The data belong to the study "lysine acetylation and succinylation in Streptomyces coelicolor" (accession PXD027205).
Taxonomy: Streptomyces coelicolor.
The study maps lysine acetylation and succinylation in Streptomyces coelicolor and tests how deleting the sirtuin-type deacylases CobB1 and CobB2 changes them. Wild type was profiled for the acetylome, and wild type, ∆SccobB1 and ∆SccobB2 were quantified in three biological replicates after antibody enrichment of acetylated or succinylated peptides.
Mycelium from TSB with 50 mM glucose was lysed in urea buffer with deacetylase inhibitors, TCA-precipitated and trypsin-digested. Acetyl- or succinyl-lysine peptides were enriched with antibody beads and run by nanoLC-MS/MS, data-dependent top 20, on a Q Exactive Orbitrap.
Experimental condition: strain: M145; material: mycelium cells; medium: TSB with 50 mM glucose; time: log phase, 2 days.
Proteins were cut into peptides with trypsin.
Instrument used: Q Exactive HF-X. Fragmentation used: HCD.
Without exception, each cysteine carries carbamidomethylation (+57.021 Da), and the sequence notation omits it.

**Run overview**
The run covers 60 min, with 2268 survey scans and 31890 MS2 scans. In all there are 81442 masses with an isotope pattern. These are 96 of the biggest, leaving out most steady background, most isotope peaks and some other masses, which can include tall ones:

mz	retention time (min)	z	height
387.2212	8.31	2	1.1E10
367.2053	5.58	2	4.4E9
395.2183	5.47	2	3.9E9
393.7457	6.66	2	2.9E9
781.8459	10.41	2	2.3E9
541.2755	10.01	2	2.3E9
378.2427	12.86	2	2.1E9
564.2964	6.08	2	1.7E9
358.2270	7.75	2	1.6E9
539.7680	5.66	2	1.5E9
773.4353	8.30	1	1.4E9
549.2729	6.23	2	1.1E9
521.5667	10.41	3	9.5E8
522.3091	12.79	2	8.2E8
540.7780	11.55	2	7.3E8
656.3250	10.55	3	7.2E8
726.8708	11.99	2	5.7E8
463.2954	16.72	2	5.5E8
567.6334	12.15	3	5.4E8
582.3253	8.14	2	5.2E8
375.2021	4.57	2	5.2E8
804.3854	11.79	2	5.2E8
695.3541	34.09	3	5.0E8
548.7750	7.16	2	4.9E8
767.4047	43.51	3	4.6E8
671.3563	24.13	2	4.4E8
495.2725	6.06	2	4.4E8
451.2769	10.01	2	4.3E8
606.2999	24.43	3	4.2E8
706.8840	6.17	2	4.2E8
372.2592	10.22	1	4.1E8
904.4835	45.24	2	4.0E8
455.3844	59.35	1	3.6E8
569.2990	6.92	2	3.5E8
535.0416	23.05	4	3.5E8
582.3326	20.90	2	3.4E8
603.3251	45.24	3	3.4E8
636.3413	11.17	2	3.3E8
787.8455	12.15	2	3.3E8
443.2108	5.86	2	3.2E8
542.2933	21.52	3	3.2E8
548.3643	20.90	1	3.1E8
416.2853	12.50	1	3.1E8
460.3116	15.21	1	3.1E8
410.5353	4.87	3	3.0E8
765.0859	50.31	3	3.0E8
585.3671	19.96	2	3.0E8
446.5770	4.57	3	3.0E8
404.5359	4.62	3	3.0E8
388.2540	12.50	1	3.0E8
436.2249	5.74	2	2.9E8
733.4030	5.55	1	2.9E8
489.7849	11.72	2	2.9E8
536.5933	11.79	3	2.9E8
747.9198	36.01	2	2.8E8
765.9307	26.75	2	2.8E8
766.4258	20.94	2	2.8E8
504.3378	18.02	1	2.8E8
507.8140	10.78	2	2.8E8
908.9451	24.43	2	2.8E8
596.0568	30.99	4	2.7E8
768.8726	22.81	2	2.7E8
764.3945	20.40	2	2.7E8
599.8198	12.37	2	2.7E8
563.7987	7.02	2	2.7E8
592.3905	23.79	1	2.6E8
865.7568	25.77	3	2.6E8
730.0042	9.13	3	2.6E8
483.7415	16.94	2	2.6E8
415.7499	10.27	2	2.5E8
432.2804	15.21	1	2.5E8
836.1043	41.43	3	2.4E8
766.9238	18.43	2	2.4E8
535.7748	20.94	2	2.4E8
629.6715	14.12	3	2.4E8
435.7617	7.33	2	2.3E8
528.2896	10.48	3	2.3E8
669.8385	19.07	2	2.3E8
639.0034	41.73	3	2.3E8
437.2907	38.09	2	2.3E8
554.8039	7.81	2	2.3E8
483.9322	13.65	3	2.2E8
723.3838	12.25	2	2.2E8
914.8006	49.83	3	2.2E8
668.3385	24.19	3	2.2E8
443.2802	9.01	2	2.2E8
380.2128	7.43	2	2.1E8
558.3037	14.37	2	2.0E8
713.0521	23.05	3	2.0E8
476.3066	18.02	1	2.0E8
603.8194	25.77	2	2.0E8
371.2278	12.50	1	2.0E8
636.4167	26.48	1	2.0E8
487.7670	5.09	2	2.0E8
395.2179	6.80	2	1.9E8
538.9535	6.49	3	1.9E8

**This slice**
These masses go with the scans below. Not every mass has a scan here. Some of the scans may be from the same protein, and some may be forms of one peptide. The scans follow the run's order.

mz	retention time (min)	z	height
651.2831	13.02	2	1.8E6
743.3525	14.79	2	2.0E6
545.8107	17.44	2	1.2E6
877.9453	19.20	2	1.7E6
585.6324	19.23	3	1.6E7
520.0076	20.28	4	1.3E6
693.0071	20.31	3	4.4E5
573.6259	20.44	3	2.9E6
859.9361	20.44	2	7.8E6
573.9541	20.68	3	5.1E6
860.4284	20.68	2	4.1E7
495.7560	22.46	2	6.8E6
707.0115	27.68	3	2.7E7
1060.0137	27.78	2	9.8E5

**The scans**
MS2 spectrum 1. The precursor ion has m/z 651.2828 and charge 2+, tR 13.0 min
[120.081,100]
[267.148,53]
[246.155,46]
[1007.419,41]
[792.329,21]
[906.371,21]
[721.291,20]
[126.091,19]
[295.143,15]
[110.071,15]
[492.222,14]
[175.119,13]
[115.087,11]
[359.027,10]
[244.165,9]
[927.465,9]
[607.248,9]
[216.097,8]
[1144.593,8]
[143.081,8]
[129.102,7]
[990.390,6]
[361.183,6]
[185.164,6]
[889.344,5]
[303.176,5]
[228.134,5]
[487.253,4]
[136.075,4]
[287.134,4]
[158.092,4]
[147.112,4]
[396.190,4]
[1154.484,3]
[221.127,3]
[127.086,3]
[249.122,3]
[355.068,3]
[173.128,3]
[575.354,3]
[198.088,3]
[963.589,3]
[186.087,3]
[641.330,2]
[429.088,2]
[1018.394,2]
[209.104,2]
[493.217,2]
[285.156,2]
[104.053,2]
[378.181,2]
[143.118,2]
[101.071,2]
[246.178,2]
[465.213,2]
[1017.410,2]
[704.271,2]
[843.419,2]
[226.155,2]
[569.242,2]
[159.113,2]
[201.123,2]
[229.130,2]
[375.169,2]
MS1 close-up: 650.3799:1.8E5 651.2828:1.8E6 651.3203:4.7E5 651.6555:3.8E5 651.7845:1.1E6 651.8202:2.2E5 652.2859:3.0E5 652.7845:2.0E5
Top hit: FFTNANDMDAR
Confidence: 99%
Protein: Oligopeptide-binding lipoprotein (SCO5477, O86572)
Interpreted peaks:
y1: 175.119
y2: 246.155
y3: 361.183
y4: 492.222
y5: 607.248
y6: 721.291
y7: 792.329
y8: 906.371
y9: 1007.419
y10: 1154.484
b2: 295.143
b3: 396.190
y1-NH3: 158.092
y2-NH3: 229.130
y6-NH3: 704.271
y8-NH3: 889.344
y9-NH3: 990.390
b3-H2O: 378.181
a2: 267.148
int NA: 186.087
int TN-H2O: 198.088
int TN: 216.097
int FT-CO: 221.127
int FT: 249.122
int TNA: 287.134
imm. M: 104.053
imm. F: 120.081

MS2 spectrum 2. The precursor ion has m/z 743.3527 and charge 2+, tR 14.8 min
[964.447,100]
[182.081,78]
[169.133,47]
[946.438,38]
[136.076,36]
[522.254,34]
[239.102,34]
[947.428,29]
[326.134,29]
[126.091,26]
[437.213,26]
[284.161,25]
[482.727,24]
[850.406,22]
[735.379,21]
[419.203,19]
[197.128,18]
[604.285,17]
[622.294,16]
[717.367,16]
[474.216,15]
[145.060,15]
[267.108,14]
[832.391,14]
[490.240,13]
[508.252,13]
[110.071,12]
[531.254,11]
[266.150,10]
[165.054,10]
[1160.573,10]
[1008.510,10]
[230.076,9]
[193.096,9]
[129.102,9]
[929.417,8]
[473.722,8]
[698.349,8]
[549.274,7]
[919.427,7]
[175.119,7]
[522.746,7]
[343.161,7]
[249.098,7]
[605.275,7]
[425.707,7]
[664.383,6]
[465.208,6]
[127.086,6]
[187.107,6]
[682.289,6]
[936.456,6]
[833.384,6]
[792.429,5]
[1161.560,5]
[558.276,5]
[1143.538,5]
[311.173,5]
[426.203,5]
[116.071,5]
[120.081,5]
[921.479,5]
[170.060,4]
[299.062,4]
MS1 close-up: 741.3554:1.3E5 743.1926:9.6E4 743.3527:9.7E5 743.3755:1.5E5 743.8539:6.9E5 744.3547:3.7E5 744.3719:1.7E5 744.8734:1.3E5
Top hit: EHK(+42.01)ANLDNPVSGY
Confidence: 99%
Protein: Oligopeptide-binding lipoprotein (SCO5477, O86572)
Interpreted peaks:
y1: 182.081
y2: 239.102
y3: 326.134
y5: 522.254
b2: 267.108
b3: 437.213
b4: 508.252
b5: 622.294
b6: 735.379
b7: 850.406
b7++: 425.707
b8: 964.447
b8++: 482.727
b9++: 531.254
b10: 1160.573
b2-H2O: 249.098
b3-H2O: 419.203
b4-H2O: 490.240
b5-H2O: 604.285
b6-H2O: 717.367
b7-H2O: 832.391
b7-NH3: 833.384
b8-H2O: 946.438
b8-NH3: 947.428
b8-H2O++: 473.722
b8-NH3++: 474.216
b9-NH3++: 522.746
b10-NH3: 1143.538
a8: 936.456
int SG: 145.060
int PV-CO: 169.133
int VS: 187.107
int PV: 197.128
int DN: 230.076
int PVS-H2O: 266.150
int PVS: 284.161
int NPV: 311.173
int NLD: 343.161
imm. H: 110.071
imm. K(ac)-NH3: 126.091
imm. Y: 136.076

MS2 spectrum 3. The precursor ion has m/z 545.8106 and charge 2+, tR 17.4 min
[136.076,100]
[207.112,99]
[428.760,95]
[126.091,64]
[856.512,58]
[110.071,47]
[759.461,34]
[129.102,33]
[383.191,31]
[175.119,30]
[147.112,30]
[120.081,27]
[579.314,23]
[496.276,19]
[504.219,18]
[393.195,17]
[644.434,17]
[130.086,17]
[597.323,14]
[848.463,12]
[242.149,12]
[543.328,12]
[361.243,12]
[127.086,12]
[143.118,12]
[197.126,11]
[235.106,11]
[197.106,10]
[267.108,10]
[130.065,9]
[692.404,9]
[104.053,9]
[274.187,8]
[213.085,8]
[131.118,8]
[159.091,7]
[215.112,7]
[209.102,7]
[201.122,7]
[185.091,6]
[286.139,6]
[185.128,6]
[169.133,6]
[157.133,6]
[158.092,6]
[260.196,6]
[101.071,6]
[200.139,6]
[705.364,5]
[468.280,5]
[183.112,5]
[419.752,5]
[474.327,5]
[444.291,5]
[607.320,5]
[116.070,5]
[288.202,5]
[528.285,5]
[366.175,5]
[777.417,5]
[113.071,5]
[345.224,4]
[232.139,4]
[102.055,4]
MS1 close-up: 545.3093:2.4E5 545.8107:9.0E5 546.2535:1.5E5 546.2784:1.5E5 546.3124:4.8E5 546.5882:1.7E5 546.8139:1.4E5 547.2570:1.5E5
Top hit: AYPDK(+42.01)ITIK
Confidence: 99%
Protein: Oligopeptide-binding lipoprotein (SCO5477, O86572)
Interpreted peaks:
y1: 147.112
y2: 260.196
y3: 361.243
y4: 474.327
y5: 644.434
y6: 759.461
y7: 856.512
y7++: 428.760
b2: 235.106
y1-H2O: 129.102
y1-NH3: 130.086
y7-H2O++: 419.752
a2: 207.112
int PD-CO: 185.091
int PD: 213.085
int DK(+42.01): 286.139
int PDK(+42.01): 383.191
int PDK(+42.01)I: 496.276
int PDK(+42.01)IT: 597.323
imm. K(ac)-NH3: 126.091
imm. Y: 136.076
imm. K(ac): 143.118

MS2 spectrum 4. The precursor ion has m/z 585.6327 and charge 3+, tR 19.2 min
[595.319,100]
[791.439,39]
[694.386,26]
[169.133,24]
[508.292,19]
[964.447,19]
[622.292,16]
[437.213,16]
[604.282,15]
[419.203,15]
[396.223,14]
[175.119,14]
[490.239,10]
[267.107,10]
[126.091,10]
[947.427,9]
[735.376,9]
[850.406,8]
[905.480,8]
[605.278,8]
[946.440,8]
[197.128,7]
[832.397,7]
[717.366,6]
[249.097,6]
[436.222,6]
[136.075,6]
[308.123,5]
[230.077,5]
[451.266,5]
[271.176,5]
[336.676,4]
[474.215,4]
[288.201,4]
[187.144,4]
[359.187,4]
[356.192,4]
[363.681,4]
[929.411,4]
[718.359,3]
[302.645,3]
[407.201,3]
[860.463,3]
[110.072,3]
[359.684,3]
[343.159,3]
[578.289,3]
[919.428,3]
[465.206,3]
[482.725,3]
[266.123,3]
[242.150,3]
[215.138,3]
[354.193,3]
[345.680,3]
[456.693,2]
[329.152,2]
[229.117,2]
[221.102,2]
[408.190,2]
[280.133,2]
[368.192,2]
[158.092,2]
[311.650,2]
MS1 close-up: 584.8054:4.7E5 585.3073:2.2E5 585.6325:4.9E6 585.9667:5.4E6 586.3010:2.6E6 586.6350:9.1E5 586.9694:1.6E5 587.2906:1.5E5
Compared with scan 2, this peptide measures about 269.19 Da heavier. The peaks in common include that scan's b2, b3, b5, b6, b7, b8 and b8++. Shifted by that mass: that scan's y1 to 451.266 (y3 here), y3 to 595.319 (y5 here), y5 to 791.439 (y7 here).
Top hit: EHK(+42.01)ANLDNPVSGYIR
Confidence: 99%
Protein: Oligopeptide-binding lipoprotein (SCO5477, O86572)
Interpreted peaks:
y1: 175.119
y2: 288.201
y3: 451.266
y5: 595.319
y6: 694.386
y7: 791.439
y7++: 396.223
y8: 905.480
b2: 267.107
b3: 437.213
b5: 622.292
b5++: 311.650
b6: 735.376
b6++: 368.192
b7: 850.406
b8: 964.447
b8++: 482.725
y1-NH3: 158.092
y2-NH3: 271.176
y5-NH3: 578.289
b2-H2O: 249.097
b3-H2O: 419.203
b4-H2O: 490.239
b5-H2O: 604.282
b5-H2O++: 302.645
b6-H2O: 717.366
b6-H2O++: 359.187
b7-H2O: 832.397
b8-H2O: 946.440
b8-NH3: 947.427
b8-NH3++: 474.215
int PV-CO: 169.133
int PV: 197.128
int LD: 229.117
int DN: 230.077
int K(+42.01)A: 242.150
int SGY: 308.123
int NLD: 343.159
int K(+42.01)AN: 356.192
imm. H: 110.072
imm. K(ac)-NH3: 126.091
imm. Y: 136.075

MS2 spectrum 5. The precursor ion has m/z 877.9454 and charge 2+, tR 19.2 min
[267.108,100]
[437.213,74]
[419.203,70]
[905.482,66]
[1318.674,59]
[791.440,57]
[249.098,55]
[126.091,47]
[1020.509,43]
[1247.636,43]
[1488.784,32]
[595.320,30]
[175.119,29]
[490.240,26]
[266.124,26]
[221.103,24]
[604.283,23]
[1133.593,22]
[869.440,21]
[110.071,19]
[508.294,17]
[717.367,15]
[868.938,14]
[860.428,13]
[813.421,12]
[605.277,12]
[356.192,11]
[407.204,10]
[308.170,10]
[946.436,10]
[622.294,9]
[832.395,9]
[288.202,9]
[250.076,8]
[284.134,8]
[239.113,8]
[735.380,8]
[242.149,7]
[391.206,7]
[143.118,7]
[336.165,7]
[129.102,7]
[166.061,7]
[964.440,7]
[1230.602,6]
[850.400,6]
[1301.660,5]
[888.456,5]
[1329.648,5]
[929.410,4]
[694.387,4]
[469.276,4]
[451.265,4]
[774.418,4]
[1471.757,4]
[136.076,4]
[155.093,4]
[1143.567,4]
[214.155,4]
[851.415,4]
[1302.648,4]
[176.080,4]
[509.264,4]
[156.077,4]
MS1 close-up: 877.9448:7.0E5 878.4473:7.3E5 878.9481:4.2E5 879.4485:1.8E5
The same neutral mass as scan 4, at another charge and at about the same time. Recurring here: that scan's b8, y1, y2, y3, y5, y6, y7 and y8.
Top hit: EHK(+42.01)ANLDNPVSGYIR
Confidence: 99%
Protein: Oligopeptide-binding lipoprotein (SCO5477, O86572)
Interpreted peaks:
y1: 175.119
y2: 288.202
y3: 451.265
y5: 595.320
y6: 694.387
y7: 791.440
y8: 905.482
y9: 1020.509
y10: 1133.593
y11: 1247.636
y12: 1318.674
y13: 1488.784
y14++: 813.421
b2: 267.108
b3: 437.213
b5: 622.294
b6: 735.380
b7: 850.400
b8: 964.440
y7-NH3: 774.418
y8-NH3: 888.456
y11-NH3: 1230.602
y13-NH3: 1471.757
b2-H2O: 249.098
b3-H2O: 419.203
b4-H2O: 490.240
b5-H2O: 604.283
b6-H2O: 717.367
b7-H2O: 832.395
b8-H2O: 946.436
a2: 239.113
p-H2O++: 868.938
int K(+42.01)A-CO: 214.155
int K(+42.01)A: 242.149
int HK(+42.01): 308.170
int K(+42.01)AN: 356.192
int K(+42.01)ANL: 469.276
imm. H: 110.071
imm. K(ac)-NH3: 126.091
imm. Y: 136.076
imm. K(ac): 143.118
p-H2O++ isotope: 869.440

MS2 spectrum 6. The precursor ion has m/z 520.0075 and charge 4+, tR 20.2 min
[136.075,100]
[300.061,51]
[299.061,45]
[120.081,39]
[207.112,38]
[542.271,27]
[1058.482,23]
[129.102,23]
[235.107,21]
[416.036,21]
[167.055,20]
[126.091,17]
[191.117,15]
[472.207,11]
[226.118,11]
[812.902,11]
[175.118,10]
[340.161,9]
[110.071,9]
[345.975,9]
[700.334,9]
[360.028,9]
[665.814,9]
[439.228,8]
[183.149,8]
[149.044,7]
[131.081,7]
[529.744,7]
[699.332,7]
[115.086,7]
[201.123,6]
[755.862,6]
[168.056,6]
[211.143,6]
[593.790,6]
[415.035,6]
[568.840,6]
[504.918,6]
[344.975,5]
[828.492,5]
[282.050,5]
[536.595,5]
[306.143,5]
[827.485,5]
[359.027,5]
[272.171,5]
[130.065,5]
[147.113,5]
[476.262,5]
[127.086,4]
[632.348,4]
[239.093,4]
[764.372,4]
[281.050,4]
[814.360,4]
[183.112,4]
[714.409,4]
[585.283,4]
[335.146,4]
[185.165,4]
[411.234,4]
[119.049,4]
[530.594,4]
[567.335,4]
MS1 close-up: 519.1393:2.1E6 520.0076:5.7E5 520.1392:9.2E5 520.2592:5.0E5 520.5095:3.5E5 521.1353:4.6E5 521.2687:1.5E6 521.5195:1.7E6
Top hit: YAAFPQNVKPFDNIHCR
Confidence: 99%
Protein: Oligopeptide-binding lipoprotein (SCO5477, O86572)
Interpreted peaks:
y1: 175.118
y2: 335.146
y3: 472.207
y5: 699.332
y6: 814.360
y8: 1058.482
y8++: 529.744
y9++: 593.790
y12++: 764.372
y13++: 812.902
y13+++: 542.271
b2: 235.107
b3: 306.143
y12-NH3++: 755.862
a2: 207.112
int PQ: 226.118
int PQN: 340.161
int PQNV: 439.228
imm. H: 110.071
imm. F: 120.081
imm. Y: 136.075

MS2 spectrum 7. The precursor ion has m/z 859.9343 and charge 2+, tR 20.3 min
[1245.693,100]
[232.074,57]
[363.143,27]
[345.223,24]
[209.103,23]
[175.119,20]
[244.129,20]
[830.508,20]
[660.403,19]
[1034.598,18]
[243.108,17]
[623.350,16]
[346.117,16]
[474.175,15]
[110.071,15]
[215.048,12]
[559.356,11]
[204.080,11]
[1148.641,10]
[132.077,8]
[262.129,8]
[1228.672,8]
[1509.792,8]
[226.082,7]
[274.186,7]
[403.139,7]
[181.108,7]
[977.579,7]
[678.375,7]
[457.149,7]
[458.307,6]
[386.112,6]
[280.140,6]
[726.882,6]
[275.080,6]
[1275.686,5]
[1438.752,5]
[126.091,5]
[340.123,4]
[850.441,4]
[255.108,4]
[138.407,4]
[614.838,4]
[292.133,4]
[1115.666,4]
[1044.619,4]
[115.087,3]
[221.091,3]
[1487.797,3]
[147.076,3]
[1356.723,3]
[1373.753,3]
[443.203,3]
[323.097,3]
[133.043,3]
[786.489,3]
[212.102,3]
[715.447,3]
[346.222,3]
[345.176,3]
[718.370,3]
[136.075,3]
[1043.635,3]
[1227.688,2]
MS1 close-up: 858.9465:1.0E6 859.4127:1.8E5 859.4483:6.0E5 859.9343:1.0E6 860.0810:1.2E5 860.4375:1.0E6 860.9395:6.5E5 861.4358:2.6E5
Top hit: ACNQPNGFK(+42.01)TTIAVR
Confidence: 99%
Protein: Oligopeptide-binding lipoprotein (SCO5477, O86572)
Interpreted peaks:
y1: 175.119
y2: 274.186
y3: 345.223
y4: 458.307
y5: 559.356
y6: 660.403
y7: 830.508
y8: 977.579
y9: 1034.598
y10: 1148.641
y11: 1245.693
y11++: 623.350
y12: 1373.753
y13: 1487.797
b2: 232.074
b3: 346.117
b4: 474.175
y11-H2O: 1227.688
y11-NH3: 1228.672
y11-NH3++: 614.838
y12-NH3: 1356.723
y12-H2O++: 678.375
b4-NH3: 457.149
a2: 204.080
int PN: 212.102
int NQ: 243.108
int CN: 275.080
int CNQ: 403.139
imm. K(ac)-NH3: 126.091
imm. C(cam): 133.043

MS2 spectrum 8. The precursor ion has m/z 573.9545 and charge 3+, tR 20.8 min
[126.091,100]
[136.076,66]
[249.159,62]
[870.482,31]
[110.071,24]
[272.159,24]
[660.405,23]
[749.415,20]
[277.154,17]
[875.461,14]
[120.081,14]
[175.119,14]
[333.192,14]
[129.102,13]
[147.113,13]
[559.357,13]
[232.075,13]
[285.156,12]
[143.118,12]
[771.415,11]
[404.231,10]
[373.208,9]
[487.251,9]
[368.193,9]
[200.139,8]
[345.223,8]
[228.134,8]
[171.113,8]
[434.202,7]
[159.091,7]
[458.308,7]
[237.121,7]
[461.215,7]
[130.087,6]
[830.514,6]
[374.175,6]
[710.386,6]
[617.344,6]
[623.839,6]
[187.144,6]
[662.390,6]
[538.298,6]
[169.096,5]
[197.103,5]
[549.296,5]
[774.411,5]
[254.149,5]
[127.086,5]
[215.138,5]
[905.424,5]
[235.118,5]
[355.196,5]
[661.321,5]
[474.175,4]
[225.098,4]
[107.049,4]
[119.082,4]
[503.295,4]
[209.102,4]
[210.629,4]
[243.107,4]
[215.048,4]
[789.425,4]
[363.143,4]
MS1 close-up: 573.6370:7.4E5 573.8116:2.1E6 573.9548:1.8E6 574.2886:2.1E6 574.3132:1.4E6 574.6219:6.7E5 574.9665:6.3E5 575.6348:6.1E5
Against scan 7, the neutral mass is about 0.99 Da heavier. Recurring here: scan 7's b2, b4, y1, y3, y4, y5, y6 and y7. Moved by the same mass, divided by the ion's charge: scan 7's y11++ to 623.839.
Top hit: ACNQPN(+0.98)GFK(+42.01)TTIAVR
Confidence: 90%
Protein: Oligopeptide-binding lipoprotein (SCO5477, O86572)
Interpreted peaks:
y1: 175.119
y3: 345.223
y4: 458.308
y5: 559.357
y6: 660.405
y7: 830.514
y11++: 623.839
b2: 232.075
b4: 474.175
imm. F: 120.081
imm. K(ac)-NH3: 126.091
imm. K(ac): 143.118

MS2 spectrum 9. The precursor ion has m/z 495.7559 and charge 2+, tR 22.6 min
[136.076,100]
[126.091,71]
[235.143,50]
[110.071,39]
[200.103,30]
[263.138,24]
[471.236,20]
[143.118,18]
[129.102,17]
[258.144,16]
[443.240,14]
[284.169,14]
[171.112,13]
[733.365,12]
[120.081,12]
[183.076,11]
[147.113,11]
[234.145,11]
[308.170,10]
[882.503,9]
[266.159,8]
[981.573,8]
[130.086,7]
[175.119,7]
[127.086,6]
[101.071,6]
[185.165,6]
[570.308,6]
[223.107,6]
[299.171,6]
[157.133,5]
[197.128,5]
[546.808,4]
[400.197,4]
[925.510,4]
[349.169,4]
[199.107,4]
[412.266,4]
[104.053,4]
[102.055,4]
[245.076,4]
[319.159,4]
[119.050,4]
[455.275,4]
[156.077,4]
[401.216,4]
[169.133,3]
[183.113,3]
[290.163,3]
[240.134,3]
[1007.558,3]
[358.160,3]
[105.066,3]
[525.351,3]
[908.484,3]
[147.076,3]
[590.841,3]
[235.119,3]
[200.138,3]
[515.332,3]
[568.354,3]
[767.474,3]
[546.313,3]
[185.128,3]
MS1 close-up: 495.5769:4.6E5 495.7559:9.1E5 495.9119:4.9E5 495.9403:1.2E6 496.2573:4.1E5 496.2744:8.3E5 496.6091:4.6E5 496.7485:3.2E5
Top hit: SK(+42.01)YGLHPF
Confidence: 50%
Protein: Oligopeptide-binding lipoprotein (SCO5477, O86572), if the peptide is right
Interpreted peaks:
y2: 263.138
y3: 400.197
y5: 570.308
y6: 733.365
b2: 258.144
b2-H2O: 240.134
int GLH: 308.170
int YGLH: 471.236
imm. H: 110.071
imm. F: 120.081
imm. K(ac)-NH3: 126.091
imm. Y: 136.076
imm. K(ac): 143.118

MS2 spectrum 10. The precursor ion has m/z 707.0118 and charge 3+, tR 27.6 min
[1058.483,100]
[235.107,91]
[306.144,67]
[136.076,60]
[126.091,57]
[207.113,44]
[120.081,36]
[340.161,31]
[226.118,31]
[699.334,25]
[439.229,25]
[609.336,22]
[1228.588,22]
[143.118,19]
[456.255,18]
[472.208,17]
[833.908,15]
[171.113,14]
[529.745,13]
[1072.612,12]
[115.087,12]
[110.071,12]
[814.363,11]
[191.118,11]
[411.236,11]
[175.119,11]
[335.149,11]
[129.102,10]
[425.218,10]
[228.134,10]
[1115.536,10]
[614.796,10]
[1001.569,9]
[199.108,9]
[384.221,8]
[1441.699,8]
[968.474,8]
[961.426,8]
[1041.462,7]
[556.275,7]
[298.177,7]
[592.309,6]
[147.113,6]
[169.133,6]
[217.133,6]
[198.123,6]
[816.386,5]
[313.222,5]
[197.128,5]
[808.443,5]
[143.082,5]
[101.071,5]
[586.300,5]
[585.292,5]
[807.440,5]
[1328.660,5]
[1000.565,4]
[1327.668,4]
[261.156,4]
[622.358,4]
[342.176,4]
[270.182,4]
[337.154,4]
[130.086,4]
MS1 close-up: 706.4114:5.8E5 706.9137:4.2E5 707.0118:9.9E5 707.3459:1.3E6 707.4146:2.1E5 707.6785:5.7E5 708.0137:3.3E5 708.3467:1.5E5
Compared with scan 6, the neutral mass is about 42.01 Da heavier. The peaks in common include scan 6's b3, y1, y2, y3, y5, y6, y8 and y8++. Moved by the same mass, divided by the ion's charge: scan 6's y9++ to 614.796, y13++ to 833.908.
Top hit: YAAFPQNVK(+42.01)PFDNIHCR
Confidence: 99%
Protein: Oligopeptide-binding lipoprotein (SCO5477, O86572)
Interpreted peaks:
y1: 175.119
y2: 335.149
y3: 472.208
y4: 585.292
y5: 699.334
y6: 814.363
y7: 961.426
y8: 1058.483
y8++: 529.745
y9: 1228.588
y9++: 614.796
y10: 1327.668
y11: 1441.699
y13++: 833.908
b2: 235.107
b3: 306.144
y8-NH3: 1041.462
a2: 207.113
int AA-CO: 115.087
int AA: 143.082
int PQ-CO: 198.123
int PQ: 226.118
int NI: 228.134
int VK(+42.01): 270.182
int PQN: 340.161
int QNV: 342.176
int NVK(+42.01): 384.221
int PQNV: 439.229
int PQNVK(+42.01): 609.336
imm. Q: 101.071
imm. H: 110.071
imm. F: 120.081
imm. K(ac)-NH3: 126.091
imm. Y: 136.076
imm. K(ac): 143.118
y10 isotope: 1328.660

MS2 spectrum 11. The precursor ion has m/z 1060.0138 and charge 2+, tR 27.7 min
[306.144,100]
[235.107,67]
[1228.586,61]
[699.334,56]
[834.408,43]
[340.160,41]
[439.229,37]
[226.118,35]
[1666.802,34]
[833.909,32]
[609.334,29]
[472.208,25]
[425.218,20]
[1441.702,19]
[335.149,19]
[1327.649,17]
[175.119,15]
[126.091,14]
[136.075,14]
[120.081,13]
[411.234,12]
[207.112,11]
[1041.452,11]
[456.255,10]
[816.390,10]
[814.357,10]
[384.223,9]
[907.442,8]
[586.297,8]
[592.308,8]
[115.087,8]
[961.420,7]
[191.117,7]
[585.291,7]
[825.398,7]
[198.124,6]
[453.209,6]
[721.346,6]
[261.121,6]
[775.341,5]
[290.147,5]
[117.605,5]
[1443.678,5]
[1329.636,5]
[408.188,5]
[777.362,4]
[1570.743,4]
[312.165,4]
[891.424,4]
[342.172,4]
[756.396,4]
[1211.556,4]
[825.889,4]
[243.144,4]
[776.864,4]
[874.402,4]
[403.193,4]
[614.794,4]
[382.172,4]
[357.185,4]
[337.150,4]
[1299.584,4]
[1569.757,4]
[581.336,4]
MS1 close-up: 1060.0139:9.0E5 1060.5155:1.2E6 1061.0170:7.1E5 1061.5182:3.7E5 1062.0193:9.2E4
Same neutral mass as scan 10, at another charge and at about the same time. Shared peaks include scan 10's y5, y6, y7, y9, y9++, y10, y11 and y13++.
Top hit: YAAFPQNVK(+42.01)PFDNIHCR
Confidence: 99%
Protein: Oligopeptide-binding lipoprotein (SCO5477, O86572)
Interpreted peaks:
y1: 175.119
y2: 335.149
y3: 472.208
y4: 585.291
y5: 699.334
y6: 814.357
y7: 961.420
y9: 1228.586
y9++: 614.794
y10: 1327.649
y11: 1441.702
y11++: 721.346
y12: 1569.757
y13: 1666.802
y13++: 833.909
y14++: 907.442
b2: 235.107
b3: 306.144
b4: 453.209
b8: 891.424
y8-NH3: 1041.452
y9-NH3: 1211.556
y12-NH3++: 776.864
y13-NH3++: 825.398
b7-NH3: 775.341
b8-NH3: 874.402
a2: 207.112
a4: 425.218
int PQ-CO: 198.124
int PQ: 226.118
int AAF: 290.147
int PQN: 340.160
int NVK(+42.01): 384.223
int PQNV: 439.229
int PQNVK(+42.01): 609.334
imm. F: 120.081
imm. K(ac)-NH3: 126.091
imm. Y: 136.075
y12-NH3++ isotope: 777.362
y13++ isotope: 834.408

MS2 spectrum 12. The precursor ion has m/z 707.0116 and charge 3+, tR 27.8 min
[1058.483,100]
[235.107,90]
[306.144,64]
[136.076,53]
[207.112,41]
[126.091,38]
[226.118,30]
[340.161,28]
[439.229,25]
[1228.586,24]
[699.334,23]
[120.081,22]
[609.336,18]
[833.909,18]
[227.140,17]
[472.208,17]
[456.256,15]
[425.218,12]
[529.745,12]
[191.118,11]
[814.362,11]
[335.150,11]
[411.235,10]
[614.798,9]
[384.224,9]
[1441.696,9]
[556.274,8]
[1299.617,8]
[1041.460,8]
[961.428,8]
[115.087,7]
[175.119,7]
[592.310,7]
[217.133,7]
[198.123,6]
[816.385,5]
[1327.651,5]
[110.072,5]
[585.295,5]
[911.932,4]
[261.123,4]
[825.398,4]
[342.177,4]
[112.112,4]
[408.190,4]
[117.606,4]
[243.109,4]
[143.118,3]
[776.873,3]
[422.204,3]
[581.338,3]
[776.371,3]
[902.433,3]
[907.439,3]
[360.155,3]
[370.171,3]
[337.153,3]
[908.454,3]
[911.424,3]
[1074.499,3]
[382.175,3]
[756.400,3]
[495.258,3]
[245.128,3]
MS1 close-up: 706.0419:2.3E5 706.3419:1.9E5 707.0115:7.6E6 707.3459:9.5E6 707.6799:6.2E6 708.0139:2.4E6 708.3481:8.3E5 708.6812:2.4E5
The same neutral mass as scan 11, at another charge and at about the same time. The peaks in common include that scan's y6, y7, y9, y9++, y10, y11, y13++ and y14++.
Top hit: YAAFPQNVK(+42.01)PFDNIHCR
Confidence: 99%
Protein: Oligopeptide-binding lipoprotein (SCO5477, O86572)
Interpreted peaks:
y1: 175.119
y2: 335.150
y3: 472.208
y4: 585.295
y5: 699.334
y6: 814.362
y7: 961.428
y8: 1058.483
y8++: 529.745
y9: 1228.586
y9++: 614.798
y10: 1327.651
y11: 1441.696
y13++: 833.909
y14++: 907.439
b2: 235.107
b3: 306.144
y8-NH3: 1041.460
y12-H2O++: 776.371
y12-NH3++: 776.873
y13-NH3++: 825.398
a2: 207.112
int PQ-CO: 198.123
int FP-CO: 217.133
int PQ: 226.118
int QN: 243.109
int FP: 245.128
int PQN: 340.161
int QNV: 342.177
int PFD: 360.155
int NVK(+42.01): 384.224
int PQNV: 439.229
int PQNVK(+42.01): 609.336
imm. H: 110.072
imm. F: 120.081
imm. K(ac)-NH3: 126.091
imm. Y: 136.076
imm. K(ac): 143.118

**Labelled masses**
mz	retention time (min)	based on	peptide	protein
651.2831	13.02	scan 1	FFTNANDMDAR	Oligopeptide-binding lipoprotein (O86572)
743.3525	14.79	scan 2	EHK(+42.01)ANLDNPVSGY	Oligopeptide-binding lipoprotein (O86572)
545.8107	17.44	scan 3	AYPDK(+42.01)ITIK	Oligopeptide-binding lipoprotein (O86572)
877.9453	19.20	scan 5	EHK(+42.01)ANLDNPVSGYIR	Oligopeptide-binding lipoprotein (O86572)
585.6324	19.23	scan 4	EHK(+42.01)ANLDNPVSGYIR	Oligopeptide-binding lipoprotein (O86572)
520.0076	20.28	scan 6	YAAFPQNVKPFDNIHCR	Oligopeptide-binding lipoprotein (O86572)
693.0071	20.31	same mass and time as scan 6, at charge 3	YAAFPQNVKPFDNIHCR	Oligopeptide-binding lipoprotein (O86572)
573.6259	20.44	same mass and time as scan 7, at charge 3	ACNQPNGFK(+42.01)TTIAVR	Oligopeptide-binding lipoprotein (O86572)
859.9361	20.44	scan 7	ACNQPNGFK(+42.01)TTIAVR	Oligopeptide-binding lipoprotein (O86572)
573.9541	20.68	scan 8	ACNQPN(+0.98)GFK(+42.01)TTIAVR	Oligopeptide-binding lipoprotein (O86572)
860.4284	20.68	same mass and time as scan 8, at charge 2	ACNQPN(+0.98)GFK(+42.01)TTIAVR	Oligopeptide-binding lipoprotein (O86572)
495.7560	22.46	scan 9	SK(+42.01)YGLHPF (only a guess)	Oligopeptide-binding lipoprotein (O86572), if the peptide is right
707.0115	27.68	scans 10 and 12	YAAFPQNVK(+42.01)PFDNIHCR	Oligopeptide-binding lipoprotein (O86572)
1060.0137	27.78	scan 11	YAAFPQNVK(+42.01)PFDNIHCR	Oligopeptide-binding lipoprotein (O86572)

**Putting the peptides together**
- Scans 1, 2, 3, 4, 5, 6, 7, 8, 10, 11 and 12: 6 peptides of Oligopeptide-binding lipoprotein (SCO5477, O86572). These scans cover residues 279-298, 324-355 and 420-434 of its 600 residues. Scan 9 may belong here too.